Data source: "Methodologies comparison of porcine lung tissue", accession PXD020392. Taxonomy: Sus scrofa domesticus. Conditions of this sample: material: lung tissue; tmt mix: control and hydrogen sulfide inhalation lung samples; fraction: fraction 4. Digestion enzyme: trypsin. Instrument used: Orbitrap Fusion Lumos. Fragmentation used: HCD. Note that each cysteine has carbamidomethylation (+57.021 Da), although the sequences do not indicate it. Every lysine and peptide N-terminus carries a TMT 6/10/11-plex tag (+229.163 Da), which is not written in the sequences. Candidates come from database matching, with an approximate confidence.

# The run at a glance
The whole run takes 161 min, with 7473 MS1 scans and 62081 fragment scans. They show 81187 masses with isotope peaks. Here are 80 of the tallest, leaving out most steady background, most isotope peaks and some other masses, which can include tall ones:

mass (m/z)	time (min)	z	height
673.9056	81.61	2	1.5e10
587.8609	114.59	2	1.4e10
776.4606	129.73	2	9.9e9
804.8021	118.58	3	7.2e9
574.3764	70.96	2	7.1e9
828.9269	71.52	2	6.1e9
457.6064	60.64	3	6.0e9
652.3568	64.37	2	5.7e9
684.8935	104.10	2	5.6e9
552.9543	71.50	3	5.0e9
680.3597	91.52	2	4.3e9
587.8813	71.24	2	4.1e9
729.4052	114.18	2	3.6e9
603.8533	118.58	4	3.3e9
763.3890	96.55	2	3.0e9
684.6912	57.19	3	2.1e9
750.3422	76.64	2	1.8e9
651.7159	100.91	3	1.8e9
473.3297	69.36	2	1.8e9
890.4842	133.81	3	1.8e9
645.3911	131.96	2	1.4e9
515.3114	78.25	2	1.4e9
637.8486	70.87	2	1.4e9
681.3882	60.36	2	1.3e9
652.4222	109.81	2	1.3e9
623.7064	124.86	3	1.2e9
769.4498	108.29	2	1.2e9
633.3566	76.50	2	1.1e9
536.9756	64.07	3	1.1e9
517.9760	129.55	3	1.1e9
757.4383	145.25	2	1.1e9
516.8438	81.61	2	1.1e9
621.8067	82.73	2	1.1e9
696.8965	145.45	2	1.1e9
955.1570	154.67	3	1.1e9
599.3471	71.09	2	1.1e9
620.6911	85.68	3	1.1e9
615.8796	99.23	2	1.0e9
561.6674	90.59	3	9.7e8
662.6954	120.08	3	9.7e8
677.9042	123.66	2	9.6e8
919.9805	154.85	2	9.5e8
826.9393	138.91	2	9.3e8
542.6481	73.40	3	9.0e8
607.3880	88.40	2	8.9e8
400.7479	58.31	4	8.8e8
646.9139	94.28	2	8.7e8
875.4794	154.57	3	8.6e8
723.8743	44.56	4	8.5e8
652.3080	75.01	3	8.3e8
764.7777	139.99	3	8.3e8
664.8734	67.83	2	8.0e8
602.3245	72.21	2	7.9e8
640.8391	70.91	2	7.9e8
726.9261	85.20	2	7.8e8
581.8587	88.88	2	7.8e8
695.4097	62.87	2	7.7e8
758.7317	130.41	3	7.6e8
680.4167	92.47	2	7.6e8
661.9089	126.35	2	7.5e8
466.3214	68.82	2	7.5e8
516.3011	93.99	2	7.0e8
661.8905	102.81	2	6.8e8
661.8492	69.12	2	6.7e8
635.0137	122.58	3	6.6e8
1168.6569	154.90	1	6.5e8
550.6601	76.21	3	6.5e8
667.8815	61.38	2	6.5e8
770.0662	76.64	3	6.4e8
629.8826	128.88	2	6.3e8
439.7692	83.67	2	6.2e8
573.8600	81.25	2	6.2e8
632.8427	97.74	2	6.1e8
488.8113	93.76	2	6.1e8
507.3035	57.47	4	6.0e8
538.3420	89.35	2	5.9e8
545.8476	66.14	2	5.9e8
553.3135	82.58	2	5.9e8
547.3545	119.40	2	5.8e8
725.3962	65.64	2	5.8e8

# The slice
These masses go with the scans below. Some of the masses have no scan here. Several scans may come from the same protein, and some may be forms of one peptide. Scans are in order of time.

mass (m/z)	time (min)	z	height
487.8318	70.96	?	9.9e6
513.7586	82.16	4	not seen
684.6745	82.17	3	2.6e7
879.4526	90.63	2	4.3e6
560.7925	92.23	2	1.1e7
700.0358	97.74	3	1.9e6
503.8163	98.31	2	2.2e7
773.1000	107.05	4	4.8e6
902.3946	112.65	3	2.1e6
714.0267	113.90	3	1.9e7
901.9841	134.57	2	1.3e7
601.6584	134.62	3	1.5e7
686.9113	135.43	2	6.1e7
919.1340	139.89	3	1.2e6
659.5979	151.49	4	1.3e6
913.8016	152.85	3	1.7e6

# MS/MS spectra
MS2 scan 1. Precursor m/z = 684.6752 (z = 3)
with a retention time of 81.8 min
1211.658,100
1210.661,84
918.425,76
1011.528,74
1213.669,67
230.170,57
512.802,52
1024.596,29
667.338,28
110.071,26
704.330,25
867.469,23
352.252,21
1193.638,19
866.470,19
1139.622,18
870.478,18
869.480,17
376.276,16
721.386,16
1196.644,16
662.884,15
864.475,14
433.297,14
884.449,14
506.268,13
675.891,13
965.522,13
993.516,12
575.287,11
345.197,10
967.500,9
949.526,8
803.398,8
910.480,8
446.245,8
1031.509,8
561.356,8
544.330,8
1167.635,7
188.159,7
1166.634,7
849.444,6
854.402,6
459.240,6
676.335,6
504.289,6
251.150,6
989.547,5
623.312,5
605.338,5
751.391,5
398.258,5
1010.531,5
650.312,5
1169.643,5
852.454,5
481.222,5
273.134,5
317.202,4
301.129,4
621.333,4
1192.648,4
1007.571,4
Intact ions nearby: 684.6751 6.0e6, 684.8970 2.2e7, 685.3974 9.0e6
Candidate: SEEEVDIHYCQGK
Confidence in the match: 0.99
Source protein: von Willebrand factor (VWF, Q28833)
Peak identities: 110.071 is imm H | 230.170 is intact tag | 317.202 is b1 | 376.276 is y1 | 433.297 is y2 | 446.245 is b2 | 544.330 is y3-NH3 | 561.356 is y3 | 575.287 is b3 | 676.335 is a4 | 704.330 is b4 | 721.386 is y4 | 803.398 is b5 | 884.449 is y5 | 918.425 is b6 | 1031.509 is b7

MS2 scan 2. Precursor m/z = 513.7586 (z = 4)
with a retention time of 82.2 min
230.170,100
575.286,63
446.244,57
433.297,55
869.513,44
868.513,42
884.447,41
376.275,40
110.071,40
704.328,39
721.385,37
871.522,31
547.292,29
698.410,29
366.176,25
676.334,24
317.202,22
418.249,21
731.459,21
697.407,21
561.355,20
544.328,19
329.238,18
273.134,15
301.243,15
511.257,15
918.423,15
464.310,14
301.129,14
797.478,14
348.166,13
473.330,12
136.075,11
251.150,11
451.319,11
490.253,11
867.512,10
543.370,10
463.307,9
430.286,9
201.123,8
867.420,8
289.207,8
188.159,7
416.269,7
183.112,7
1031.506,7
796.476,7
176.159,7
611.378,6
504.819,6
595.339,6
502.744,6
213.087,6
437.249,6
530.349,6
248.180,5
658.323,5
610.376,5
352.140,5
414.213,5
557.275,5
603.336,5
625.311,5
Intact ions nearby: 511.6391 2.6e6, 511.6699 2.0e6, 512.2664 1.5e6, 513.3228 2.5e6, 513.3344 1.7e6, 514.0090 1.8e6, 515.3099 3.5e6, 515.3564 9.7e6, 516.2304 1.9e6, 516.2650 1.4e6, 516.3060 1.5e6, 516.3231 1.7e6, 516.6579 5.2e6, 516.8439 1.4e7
The same neutral mass as scan 1, in a different charge state and at about the same time. The peaks in common include scan 1's b4, b6, b7, y1, y2, y3, y4 and y5.
Candidate: SEEEVDIHYCQGK
Confidence in the match: 0.99
Source protein: von Willebrand factor (VWF, Q28833)
Peak identities: 110.071 is imm H | 136.075 is imm Y | 230.170 is intact tag | 251.150 is IH internal | 273.134 is HY-CO internal | 289.207 is a1 | 301.129 is HY internal | 317.202 is b1 | 366.176 is DIH internal | 376.275 is y1 | 414.213 is IHY internal | 416.269 is y2-NH3 | 418.249 is a2 | 433.297 is y2 | 446.244 is b2 | 502.744 is y6-NH3(2+) | 511.257 is y6(2+) | 544.328 is y3-NH3 | 547.292 is a3 | 557.275 is b3-H2O | 561.355 is y3 | 575.286 is b3 | 625.311 is y8(2+) | 676.334 is a4 | 704.328 is b4 | 721.385 is y4 | 867.420 is y5-NH3 | 884.447 is y5 | 918.423 is b6 | 1031.506 is b7

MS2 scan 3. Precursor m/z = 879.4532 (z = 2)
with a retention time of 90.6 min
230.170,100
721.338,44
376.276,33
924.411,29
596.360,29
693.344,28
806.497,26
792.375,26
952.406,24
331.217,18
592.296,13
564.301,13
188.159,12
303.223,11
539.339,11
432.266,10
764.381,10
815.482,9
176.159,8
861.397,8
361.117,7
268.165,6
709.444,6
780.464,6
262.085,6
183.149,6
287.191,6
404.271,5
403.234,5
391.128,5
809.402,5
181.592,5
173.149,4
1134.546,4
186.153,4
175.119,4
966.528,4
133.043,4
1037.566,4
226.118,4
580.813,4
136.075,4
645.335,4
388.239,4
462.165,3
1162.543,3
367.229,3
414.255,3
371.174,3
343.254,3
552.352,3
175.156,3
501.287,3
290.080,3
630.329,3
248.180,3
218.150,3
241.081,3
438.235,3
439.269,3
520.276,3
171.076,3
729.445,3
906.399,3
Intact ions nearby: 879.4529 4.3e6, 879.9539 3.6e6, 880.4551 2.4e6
Candidate: TTCEACPLGYK
Confidence in the match: 0.99
Source protein: von Willebrand factor (VWF, Q28833)
Peak identities: 133.043 is imm C(cam) | 136.075 is imm Y | 230.170 is intact tag | 262.085 is TC internal | 268.165 is PLG internal | 290.080 is CE internal | 303.223 is a1 | 331.217 is b1 | 361.117 is CEA internal | 371.174 is CPL internal | 376.276 is y1 | 391.128 is TCE internal | 404.271 is a2 | 414.255 is b2-H2O | 432.266 is b2 | 462.165 is TCEA internal | 539.339 is y2 | 564.301 is a3 | 592.296 is b3 | 596.360 is y3 | 693.344 is a4 | 709.444 is y4 | 721.338 is b4 | 764.381 is a5 | 792.375 is b5 | 806.497 is y5 | 924.411 is a6 | 952.406 is b6 | 966.528 is y6 | 1037.566 is y7 | 1134.546 is a8 | 1162.543 is b8

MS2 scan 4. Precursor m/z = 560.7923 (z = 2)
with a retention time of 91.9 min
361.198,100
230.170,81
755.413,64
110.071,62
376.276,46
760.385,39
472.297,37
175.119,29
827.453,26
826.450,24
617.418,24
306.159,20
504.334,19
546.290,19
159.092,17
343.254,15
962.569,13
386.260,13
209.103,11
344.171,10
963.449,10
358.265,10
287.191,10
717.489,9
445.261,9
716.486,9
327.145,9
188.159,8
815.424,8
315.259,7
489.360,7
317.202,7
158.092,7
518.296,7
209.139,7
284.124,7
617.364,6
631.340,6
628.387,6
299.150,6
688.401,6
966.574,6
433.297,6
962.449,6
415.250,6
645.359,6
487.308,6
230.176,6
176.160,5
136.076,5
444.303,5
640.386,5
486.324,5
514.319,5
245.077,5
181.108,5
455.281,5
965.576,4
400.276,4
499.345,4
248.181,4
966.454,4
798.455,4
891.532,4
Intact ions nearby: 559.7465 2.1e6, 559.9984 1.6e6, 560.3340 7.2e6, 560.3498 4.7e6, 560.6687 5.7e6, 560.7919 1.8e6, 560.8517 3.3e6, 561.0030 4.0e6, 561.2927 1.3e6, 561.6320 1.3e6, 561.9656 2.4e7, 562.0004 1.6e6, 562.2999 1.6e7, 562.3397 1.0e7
Candidate: GVCVDWR
Confidence in the match: 0.98
Source protein: von Willebrand factor (VWF, Q28833)
Peak identities: 158.092 is y1-NH3 | 159.092 is imm W | 175.119 is y1 | 230.170 is intact tag | 287.191 is b1 | 344.171 is y2-NH3 | 358.265 is a2 | 361.198 is y2 | 386.260 is b2 | 518.296 is a3 | 546.290 is b3 | 617.364 is a4 | 645.359 is b4 | 760.385 is b5
Probably mixed in: IEPADAHVLQK, 3+, precursor 560.33. Ions: 376.276 is y1 | 472.297 is b2 | 504.334 is y2 | 617.418 is y3 | 640.386 is b4 | 716.486 is y4 | 755.413 is b5 | 826.450 is b6

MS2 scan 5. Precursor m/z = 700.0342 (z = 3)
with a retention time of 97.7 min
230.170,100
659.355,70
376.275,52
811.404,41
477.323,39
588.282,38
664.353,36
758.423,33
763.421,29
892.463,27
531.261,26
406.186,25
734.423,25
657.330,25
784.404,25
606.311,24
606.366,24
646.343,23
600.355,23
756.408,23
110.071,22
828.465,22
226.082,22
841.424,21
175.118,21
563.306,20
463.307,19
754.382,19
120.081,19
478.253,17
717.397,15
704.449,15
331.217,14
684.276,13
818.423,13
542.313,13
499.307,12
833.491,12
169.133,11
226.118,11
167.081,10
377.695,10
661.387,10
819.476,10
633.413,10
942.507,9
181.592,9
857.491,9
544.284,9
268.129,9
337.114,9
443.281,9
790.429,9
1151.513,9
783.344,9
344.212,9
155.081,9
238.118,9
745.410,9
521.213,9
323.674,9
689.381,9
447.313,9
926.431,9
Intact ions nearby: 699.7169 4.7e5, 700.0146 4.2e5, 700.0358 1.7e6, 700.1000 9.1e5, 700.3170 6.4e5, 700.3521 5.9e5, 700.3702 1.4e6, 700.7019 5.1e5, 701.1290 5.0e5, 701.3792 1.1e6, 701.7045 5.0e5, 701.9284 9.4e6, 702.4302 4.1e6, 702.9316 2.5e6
Candidate: unidentified

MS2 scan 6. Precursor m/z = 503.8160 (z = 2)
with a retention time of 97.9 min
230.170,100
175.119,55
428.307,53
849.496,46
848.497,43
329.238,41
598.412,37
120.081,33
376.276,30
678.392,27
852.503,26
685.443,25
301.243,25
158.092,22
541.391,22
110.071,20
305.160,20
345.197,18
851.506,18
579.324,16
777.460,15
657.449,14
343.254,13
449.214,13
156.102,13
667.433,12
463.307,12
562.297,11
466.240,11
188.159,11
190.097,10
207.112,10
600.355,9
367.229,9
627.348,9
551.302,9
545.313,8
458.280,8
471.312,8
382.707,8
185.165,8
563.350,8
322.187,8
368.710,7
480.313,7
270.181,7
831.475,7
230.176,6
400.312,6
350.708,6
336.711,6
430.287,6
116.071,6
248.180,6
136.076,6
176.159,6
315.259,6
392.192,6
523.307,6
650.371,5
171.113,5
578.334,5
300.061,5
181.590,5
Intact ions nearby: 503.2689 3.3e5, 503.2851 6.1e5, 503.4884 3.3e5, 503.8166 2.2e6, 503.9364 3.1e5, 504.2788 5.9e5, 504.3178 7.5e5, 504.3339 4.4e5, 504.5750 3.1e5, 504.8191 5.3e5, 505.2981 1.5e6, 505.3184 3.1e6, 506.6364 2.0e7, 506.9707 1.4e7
Candidate: VVIGSFR
Confidence in the match: 0.99
Source protein: von Willebrand factor (VWF, Q28833)
Peak identities: 120.081 is imm F | 158.092 is y1-NH3 | 171.113 is IG internal | 175.119 is y1 | 230.170 is intact tag | 270.181 is VIG internal | 301.243 is a1 | 305.160 is y2-NH3 | 322.187 is y2 | 329.238 is b1 | 392.192 is y3-NH3 | 400.312 is a2 | 428.307 is b2 | 449.214 is y4-NH3 | 466.240 is y4 | 541.391 is b3 | 562.297 is y5-NH3 | 579.324 is y5 | 598.412 is b4 | 657.449 is a5 | 667.433 is b5-H2O | 678.392 is y6 | 685.443 is b5

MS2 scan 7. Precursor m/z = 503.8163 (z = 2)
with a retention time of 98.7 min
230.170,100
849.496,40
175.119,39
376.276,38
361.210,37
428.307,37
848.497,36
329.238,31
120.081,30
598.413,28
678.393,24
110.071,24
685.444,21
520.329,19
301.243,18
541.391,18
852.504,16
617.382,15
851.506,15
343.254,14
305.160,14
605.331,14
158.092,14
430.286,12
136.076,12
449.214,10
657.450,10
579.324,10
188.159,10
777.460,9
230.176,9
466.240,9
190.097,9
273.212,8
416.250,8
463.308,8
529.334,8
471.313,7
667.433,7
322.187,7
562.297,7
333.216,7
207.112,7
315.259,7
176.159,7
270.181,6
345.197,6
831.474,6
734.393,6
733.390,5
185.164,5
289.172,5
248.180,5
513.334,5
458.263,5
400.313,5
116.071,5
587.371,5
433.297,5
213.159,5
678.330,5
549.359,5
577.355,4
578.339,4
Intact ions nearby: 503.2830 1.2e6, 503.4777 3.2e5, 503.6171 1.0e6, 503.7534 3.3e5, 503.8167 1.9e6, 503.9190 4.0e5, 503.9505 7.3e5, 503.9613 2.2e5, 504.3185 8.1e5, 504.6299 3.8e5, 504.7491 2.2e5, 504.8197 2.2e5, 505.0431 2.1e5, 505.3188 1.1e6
The same precursor as scan 6. The peaks in common include that scan's b3, b4, b5, y1, y2, y4, y5 and y6.
Candidate: VVIGSFR
Confidence in the match: 0.99
Source protein: von Willebrand factor (VWF, Q28833)
Peak identities: 120.081 is imm F | 158.092 is y1-NH3 | 175.119 is y1 | 230.170 is intact tag | 270.181 is VIG internal | 301.243 is a1 | 305.160 is y2-NH3 | 322.187 is y2 | 329.238 is b1 | 400.313 is a2 | 428.307 is b2 | 449.214 is y4-NH3 | 466.240 is y4 | 541.391 is b3 | 562.297 is y5-NH3 | 579.324 is y5 | 598.413 is b4 | 657.450 is a5 | 667.433 is b5-H2O | 678.393 is y6 | 685.444 is b5

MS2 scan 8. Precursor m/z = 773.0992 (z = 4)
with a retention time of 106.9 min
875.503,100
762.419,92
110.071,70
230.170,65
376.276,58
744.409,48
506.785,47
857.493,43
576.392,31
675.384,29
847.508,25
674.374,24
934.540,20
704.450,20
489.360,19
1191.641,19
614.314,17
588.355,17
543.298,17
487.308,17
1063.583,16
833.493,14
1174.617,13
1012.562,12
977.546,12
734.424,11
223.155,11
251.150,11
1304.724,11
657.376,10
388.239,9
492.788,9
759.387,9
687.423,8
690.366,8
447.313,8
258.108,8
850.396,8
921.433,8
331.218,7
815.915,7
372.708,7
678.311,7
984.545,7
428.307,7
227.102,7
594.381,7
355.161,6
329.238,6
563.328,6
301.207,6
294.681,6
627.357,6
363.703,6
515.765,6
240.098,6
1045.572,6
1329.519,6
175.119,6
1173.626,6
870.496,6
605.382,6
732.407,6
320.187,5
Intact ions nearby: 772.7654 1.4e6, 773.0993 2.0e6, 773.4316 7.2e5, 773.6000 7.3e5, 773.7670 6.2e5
Candidate: TPDFCAVSCPPSLVYNHCEHGCPR
Confidence in the match: 0.90
Source protein: von Willebrand factor (VWF, Q28833)
Peak identities: 110.071 is imm H | 175.119 is y1 | 230.170 is intact tag | 331.218 is b1 | 543.298 is b3 | 690.366 is b4 | 850.396 is b5 | 921.433 is b6 | 1329.519 is y10
Probably mixed in: ASVTSSLHIQETEQSLK, 3+, precursor 772.77. Ions: 376.276 is y1 | 388.239 is b2 | 487.308 is b3 | 489.360 is y2 | 576.392 is y3 | 588.355 is b4 | 675.384 is b5 | 704.450 is y4 | 762.419 is b6 | 833.493 is y5 | 875.503 is b7 | 934.540 is y6 | 1012.562 is b8 | 1063.583 is y7 | 1191.641 is y8 | 1304.724 is y9

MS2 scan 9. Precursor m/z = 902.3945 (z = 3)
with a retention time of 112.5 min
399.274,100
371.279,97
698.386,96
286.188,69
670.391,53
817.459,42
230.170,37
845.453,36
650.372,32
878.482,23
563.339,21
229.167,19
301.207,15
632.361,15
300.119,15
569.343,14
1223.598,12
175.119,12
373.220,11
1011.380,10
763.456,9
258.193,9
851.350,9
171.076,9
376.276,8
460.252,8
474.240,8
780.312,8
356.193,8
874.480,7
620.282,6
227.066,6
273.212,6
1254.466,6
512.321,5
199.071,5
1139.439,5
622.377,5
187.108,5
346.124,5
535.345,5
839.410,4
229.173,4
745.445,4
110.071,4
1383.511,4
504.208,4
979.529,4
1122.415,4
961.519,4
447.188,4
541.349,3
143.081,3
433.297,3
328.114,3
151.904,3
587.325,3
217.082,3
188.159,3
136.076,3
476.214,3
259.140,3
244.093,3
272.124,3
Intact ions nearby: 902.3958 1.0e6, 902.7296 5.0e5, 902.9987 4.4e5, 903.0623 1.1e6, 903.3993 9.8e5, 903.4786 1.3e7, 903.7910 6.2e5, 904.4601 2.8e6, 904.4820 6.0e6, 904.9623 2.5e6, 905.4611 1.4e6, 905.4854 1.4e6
Candidate: AVYSIDTEDVEDQCACCSPTR
Confidence in the match: 0.99
Source protein: von Willebrand factor (VWF, Q28833)
Peak identities: 136.076 is imm Y | 175.119 is y1 | 230.170 is intact tag | 259.140 is y2-NH3 | 273.212 is a1 | 301.207 is b1 | 328.114 is DTE-H2O internal | 346.124 is DTE internal | 356.193 is y3-NH3 | 373.220 is y3 | 460.252 is y4 | 535.345 is a3 | 563.339 is b3 | 620.282 is y5 | 622.377 is a4 | 632.361 is b4-H2O | 650.372 is b4 | 745.445 is b5-H2O | 763.456 is b5 | 780.312 is y6 | 851.350 is y7 | 878.482 is b6 | 961.519 is b7-H2O | 979.529 is b7 | 1011.380 is y8 | 1122.415 is y9-NH3 | 1139.439 is y9 | 1223.598 is b9 | 1254.466 is y10 | 1383.511 is y11

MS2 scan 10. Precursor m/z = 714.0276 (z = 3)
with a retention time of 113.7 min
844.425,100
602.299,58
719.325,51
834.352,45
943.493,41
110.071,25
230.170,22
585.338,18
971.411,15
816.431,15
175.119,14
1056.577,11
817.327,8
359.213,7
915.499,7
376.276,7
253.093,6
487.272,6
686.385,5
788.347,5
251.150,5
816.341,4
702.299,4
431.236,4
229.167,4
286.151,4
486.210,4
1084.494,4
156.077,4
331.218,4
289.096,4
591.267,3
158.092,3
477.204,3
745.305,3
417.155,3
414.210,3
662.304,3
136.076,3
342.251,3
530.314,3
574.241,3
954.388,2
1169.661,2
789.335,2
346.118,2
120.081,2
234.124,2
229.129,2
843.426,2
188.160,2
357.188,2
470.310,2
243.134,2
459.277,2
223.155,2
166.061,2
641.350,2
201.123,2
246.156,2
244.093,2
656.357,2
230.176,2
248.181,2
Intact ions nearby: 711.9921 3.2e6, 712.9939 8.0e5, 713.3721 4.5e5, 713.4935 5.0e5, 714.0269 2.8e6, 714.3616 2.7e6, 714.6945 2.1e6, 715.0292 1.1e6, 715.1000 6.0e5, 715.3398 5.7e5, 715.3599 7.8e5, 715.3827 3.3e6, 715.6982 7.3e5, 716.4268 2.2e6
Candidate: EQDLEVILHN(deam)GACGAGAR
Confidence in the match: 0.99
Source protein: von Willebrand factor (VWF, Q28833)
Peak identities: 110.071 is imm H | 158.092 is y1-NH3 | 175.119 is y1 | 223.155 is LH-CO internal | 229.129 is y2-NH3 | 230.170 is intact tag | 243.134 is LE internal | 244.093 is QD internal | 246.156 is y2 | 251.150 is LH internal | 253.093 is HN(deam) internal | 286.151 is y3-NH3 | 289.096 is GAC internal | 331.218 is a1 | 346.118 is GACG internal | 357.188 is y4-NH3 | 359.213 is b1 | 414.210 is y5-NH3 | 431.236 is y5 | 459.277 is a2 | 486.210 is y10(2+) | 487.272 is b2 | 574.241 is y6-NH3 | 591.267 is y6 | 602.299 is b3 | 662.304 is y7 | 702.299 is y8-NH3 | 719.325 is y8 | 816.431 is a5 | 817.327 is y9-NH3 | 834.352 is y9 | 844.425 is b5 | 915.499 is a6 | 943.493 is b6 | 954.388 is y10-NH3 | 971.411 is y10 | 1056.577 is b7 | 1084.494 is y11 | 1169.661 is b8

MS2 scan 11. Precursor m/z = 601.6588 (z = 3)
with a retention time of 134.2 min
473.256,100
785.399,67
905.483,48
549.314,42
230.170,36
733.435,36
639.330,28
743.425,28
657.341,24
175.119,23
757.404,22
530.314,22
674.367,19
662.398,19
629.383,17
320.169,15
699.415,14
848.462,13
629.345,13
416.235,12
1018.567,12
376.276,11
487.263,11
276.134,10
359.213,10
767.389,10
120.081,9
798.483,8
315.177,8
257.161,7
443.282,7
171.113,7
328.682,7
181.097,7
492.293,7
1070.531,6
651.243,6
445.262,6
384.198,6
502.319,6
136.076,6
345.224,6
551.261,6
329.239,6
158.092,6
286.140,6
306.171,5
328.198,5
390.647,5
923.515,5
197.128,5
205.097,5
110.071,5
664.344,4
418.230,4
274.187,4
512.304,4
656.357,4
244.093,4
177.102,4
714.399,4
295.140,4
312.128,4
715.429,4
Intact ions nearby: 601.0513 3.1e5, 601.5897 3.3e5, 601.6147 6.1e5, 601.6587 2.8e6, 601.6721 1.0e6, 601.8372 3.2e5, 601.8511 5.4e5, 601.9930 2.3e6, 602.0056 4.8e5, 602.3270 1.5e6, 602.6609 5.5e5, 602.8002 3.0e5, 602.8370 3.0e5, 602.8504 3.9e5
Candidate: EGGPSQIGDALGFAVR
Confidence in the match: 0.99
Source protein: von Willebrand factor (VWF, Q28833)
Peak identities: 120.081 is imm F | 158.092 is y1-NH3 | 171.113 is IG internal | 175.119 is y1 | 177.102 is GF-CO internal | 205.097 is GF internal | 230.170 is intact tag | 244.093 is GDA internal | 257.161 is y2-NH3 | 274.187 is y2 | 276.134 is GFA internal | 286.140 is IGD internal | 328.198 is y3-NH3 | 345.224 is y3 | 359.213 is b1 | 416.235 is b2 | 445.262 is a3 | 473.256 is b3 | 492.293 is y4 | 549.314 is y5 | 629.345 is a5 | 639.330 is b5-H2O | 657.341 is b5 | 662.398 is y6 | 733.435 is y7 | 757.404 is a6 | 767.389 is b6-H2O | 785.399 is b6 | 848.462 is y8 | 905.483 is y9 | 1018.567 is y10 | 1070.531 is b9
Probably mixed in: VNSVNPTVVLTAM(ox)GR, 3+, precursor 601.67. Ions: 443.282 is b2 | 530.314 is b3 | 551.261 is y5 | 629.383 is b4 | 664.344 is y6 | 743.425 is b5

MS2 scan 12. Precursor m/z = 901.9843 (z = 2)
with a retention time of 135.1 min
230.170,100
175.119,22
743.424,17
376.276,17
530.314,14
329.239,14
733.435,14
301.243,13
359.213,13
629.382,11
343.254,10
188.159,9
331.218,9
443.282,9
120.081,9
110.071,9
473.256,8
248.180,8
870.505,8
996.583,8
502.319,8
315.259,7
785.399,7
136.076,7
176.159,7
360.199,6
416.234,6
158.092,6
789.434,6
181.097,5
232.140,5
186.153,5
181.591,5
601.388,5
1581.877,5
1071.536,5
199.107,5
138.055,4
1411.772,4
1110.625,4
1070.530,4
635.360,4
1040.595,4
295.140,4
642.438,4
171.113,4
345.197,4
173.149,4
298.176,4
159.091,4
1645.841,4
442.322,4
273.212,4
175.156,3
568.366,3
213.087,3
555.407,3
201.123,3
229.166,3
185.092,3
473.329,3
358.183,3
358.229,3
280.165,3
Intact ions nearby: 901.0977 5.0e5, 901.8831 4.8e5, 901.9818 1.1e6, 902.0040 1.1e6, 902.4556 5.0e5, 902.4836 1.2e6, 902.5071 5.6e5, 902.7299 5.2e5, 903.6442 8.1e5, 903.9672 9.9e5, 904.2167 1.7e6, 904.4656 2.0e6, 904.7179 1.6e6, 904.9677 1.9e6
Same neutral mass as scan 11, in a different charge state. Shared peaks include scan 11's b1, b2, b3, b6, b9, y1 and y7.
Candidate: EGGPSQIGDALGFAVR
Confidence in the match: 0.90
Source protein: von Willebrand factor (VWF, Q28833)
Peak identities: 120.081 is imm F | 158.092 is y1-NH3 | 175.119 is y1 | 230.170 is intact tag | 331.218 is a1 | 359.213 is b1 | 416.234 is b2 | 473.256 is b3 | 733.435 is y7 | 785.399 is b6 | 1070.530 is b9 | 1071.536 is b9 iso1

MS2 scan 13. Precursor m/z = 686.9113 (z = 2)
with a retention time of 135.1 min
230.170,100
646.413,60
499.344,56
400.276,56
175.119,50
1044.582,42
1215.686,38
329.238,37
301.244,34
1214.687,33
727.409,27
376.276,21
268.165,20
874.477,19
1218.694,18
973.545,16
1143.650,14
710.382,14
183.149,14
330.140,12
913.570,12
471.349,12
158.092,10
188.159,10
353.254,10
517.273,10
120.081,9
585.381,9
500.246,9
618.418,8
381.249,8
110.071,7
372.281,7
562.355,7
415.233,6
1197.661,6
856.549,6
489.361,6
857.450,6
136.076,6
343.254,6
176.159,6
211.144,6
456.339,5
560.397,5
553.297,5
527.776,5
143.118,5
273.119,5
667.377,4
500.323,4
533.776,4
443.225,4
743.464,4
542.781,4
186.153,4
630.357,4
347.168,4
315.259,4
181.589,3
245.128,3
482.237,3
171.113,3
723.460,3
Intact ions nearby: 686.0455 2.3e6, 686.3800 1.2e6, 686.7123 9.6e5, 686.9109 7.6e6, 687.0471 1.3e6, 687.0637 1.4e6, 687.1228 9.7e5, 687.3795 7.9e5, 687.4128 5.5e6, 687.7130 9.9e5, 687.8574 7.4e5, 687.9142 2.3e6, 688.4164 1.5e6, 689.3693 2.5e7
Candidate: VAVFPIGIGDR
Confidence in the match: 0.99
Source protein: von Willebrand factor (VWF, Q28833)
Peak identities: 120.081 is imm F | 143.118 is AV-CO internal | 158.092 is y1-NH3 | 171.113 is AV internal | 175.119 is y1 | 183.149 is PI-CO internal | 211.144 is PI internal | 230.170 is intact tag | 245.128 is FP internal | 268.165 is PIG internal | 273.119 is y2-NH3 | 301.244 is a1 | 329.238 is b1 | 330.140 is y3-NH3 | 347.168 is y3 | 372.281 is a2 | 381.249 is PIGI internal | 400.276 is b2 | 415.233 is AVFP internal | 443.225 is y4-NH3 | 471.349 is a3 | 499.344 is b3 | 500.246 is y5-NH3 | 517.273 is y5 | 553.297 is PIGIGD internal | 618.418 is a4 | 630.357 is y6 | 646.413 is b4 | 710.382 is y7-NH3 | 727.409 is y7 | 743.464 is b5 | 856.549 is b6 | 857.450 is y8-NH3 | 874.477 is y8 | 913.570 is b7 | 973.545 is y9 | 1044.582 is y10

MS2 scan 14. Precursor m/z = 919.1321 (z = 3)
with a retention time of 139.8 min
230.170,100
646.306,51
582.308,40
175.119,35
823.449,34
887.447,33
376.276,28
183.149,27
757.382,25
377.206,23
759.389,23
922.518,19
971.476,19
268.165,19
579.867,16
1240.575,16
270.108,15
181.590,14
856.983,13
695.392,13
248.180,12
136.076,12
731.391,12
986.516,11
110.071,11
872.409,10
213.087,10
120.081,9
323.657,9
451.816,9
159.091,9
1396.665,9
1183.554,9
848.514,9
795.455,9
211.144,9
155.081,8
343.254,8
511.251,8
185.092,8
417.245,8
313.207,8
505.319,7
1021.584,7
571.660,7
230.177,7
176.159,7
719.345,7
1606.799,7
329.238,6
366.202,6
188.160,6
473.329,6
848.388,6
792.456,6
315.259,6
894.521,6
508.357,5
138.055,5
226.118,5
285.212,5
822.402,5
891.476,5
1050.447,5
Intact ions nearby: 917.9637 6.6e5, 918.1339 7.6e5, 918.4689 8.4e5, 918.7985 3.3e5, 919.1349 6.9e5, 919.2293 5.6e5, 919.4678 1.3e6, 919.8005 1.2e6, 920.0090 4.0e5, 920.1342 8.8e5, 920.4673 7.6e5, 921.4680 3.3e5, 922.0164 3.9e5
Candidate: M(ox)PGDIQVVPIGVGPDVDM(ox)QELER
Confidence in the match: 0.90
Source protein: von Willebrand factor (VWF, Q28833)
Peak identities: 175.119 is y1 | 230.170 is intact tag | 268.165 is PIG internal | 270.108 is PGD internal | 377.206 is b1 | 417.245 is y3 | 511.251 is PGDIQ internal | 582.308 is b4-CH4SO | 646.306 is b4 | 695.392 is b5-CH4SO | 731.391 is a5 | 757.382 is y6-CH4SO | 759.389 is b5 | 823.449 is b6-CH4SO | 872.409 is y7-CH4SO | 887.447 is b6 | 922.518 is b7-CH4SO | 971.476 is y8-CH4SO | 986.516 is b7 | 1021.584 is b8-CH4SO | 1183.554 is y10-CH4SO | 1240.575 is y11-CH4SO | 1396.665 is y13-CH4SO | 1606.799 is y15-CH4SO

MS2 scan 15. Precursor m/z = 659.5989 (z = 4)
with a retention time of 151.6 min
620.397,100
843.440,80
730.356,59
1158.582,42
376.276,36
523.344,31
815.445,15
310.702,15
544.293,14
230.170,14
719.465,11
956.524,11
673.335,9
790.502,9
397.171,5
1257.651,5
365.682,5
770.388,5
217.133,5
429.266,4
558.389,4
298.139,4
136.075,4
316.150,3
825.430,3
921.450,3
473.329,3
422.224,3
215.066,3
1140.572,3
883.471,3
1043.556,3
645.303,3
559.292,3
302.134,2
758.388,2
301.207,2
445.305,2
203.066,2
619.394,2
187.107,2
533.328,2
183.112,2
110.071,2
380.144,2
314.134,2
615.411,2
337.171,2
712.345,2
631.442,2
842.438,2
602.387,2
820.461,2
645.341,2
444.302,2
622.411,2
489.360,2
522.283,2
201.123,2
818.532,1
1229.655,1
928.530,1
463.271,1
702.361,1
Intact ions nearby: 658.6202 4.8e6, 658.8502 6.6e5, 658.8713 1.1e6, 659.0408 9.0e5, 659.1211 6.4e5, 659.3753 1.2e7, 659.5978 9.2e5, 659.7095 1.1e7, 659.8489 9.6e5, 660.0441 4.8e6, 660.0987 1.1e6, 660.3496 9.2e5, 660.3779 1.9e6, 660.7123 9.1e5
Candidate: EEAPNLVYMVTGNPASDEIK
Confidence in the match: 0.85
Not ruled out: other [0.15]
Source protein: von Willebrand factor (VWF, Q28833)
Peak identities: 136.075 is imm Y | 230.170 is intact tag | 376.276 is y1 | 489.360 is y2 | 559.292 is b3 | 770.388 is b5 | 820.461 is y5 | 883.471 is b6
Probably mixed in: AQDEGLLSDVVPFK, 3+, precursor 659.38. Ions: 429.266 is b2 | 523.344 is y2 | 544.293 is b3 | 620.397 is y3 | 673.335 is b4 | 719.465 is y4 | 730.356 is b5 | 818.532 is y5 | 843.440 is b6 | 956.524 is b7 | 1043.556 is b8 | 1158.582 is b9 | 1257.651 is b10

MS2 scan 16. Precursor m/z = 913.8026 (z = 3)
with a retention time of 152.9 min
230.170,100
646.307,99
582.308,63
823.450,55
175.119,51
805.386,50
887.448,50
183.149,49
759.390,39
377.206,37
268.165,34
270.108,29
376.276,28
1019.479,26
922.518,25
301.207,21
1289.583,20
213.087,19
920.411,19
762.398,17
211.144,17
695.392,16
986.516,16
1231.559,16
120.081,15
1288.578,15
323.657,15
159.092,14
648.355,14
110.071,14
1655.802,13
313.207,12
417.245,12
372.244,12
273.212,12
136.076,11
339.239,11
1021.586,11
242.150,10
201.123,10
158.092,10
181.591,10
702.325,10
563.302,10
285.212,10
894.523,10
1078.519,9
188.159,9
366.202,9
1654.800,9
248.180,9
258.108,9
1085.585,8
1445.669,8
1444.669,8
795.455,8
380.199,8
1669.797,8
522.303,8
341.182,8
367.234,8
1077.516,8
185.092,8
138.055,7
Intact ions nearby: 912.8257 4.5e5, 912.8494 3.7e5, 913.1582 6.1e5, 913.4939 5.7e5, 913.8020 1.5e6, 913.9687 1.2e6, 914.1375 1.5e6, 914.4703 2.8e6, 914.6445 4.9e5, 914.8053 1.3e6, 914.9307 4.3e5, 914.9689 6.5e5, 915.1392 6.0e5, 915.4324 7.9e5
Relative to scan 14, the neutral mass is about 15.99 Da lighter. The peaks in common include that scan's b1, b4, b5, b6, b7, y1 and y3.
Candidate: M(ox)PGDIQVVPIGVGPDVDMQELER
Confidence in the match: 0.99
Source protein: von Willebrand factor (VWF, Q28833)
Peak identities: 158.092 is y1-NH3 | 175.119 is y1 | 230.170 is intact tag | 268.165 is PIG internal | 270.108 is PGD internal | 367.234 is VPIG internal | 377.206 is b1 | 417.245 is y3 | 582.308 is b4-CH4SO | 646.307 is b4 | 695.392 is b5-CH4SO | 759.390 is b5 | 805.386 is y6 | 823.450 is b6-CH4SO | 887.448 is b6 | 920.411 is y7 | 922.518 is b7-CH4SO | 986.516 is b7 | 1019.479 is y8 | 1021.586 is b8-CH4SO | 1085.585 is b8 | 1231.559 is y10 | 1288.578 is y11 | 1289.583 is y11 iso1 | 1444.669 is y13 | 1445.669 is y13 iso1 | 1654.800 is y15 | 1655.802 is y15 iso1

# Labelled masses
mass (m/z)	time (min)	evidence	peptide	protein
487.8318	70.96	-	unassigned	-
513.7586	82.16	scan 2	SEEEVDIHYCQGK	VWF
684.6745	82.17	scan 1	SEEEVDIHYCQGK	VWF
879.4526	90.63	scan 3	TTCEACPLGYK	VWF
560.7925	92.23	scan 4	GVCVDWR	VWF
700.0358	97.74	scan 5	unassigned	-
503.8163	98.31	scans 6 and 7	VVIGSFR	VWF
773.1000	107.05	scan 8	TPDFCAVSCPPSLVYNHCEHGCPR	VWF
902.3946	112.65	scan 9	AVYSIDTEDVEDQCACCSPTR	VWF
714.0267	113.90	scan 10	EQDLEVILHN(deam)GACGAGAR	VWF
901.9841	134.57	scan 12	EGGPSQIGDALGFAVR	VWF
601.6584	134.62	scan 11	EGGPSQIGDALGFAVR	VWF
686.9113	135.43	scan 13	VAVFPIGIGDR	VWF
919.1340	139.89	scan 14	M(ox)PGDIQVVPIGVGPDVDM(ox)QELER	VWF
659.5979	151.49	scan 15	EEAPNLVYMVTGNPASDEIK	VWF
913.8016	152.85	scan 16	M(ox)PGDIQVVPIGVGPDVDMQELER	VWF

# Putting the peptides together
- Scans 1, 2, 3, 4, 6, 7, 8, 9, 10, 11, 12, 13, 14, 15 and 16: 11 peptides of von Willebrand factor (VWF, Q28833). These scans cover residues 1267-1286, 1288-1310, 1433-1448, 1489-1499, 1650-1667, 1857-1887, 2170-2176, 2291-2301, 2410-2422 and 2427-2447 of its 2482 residues.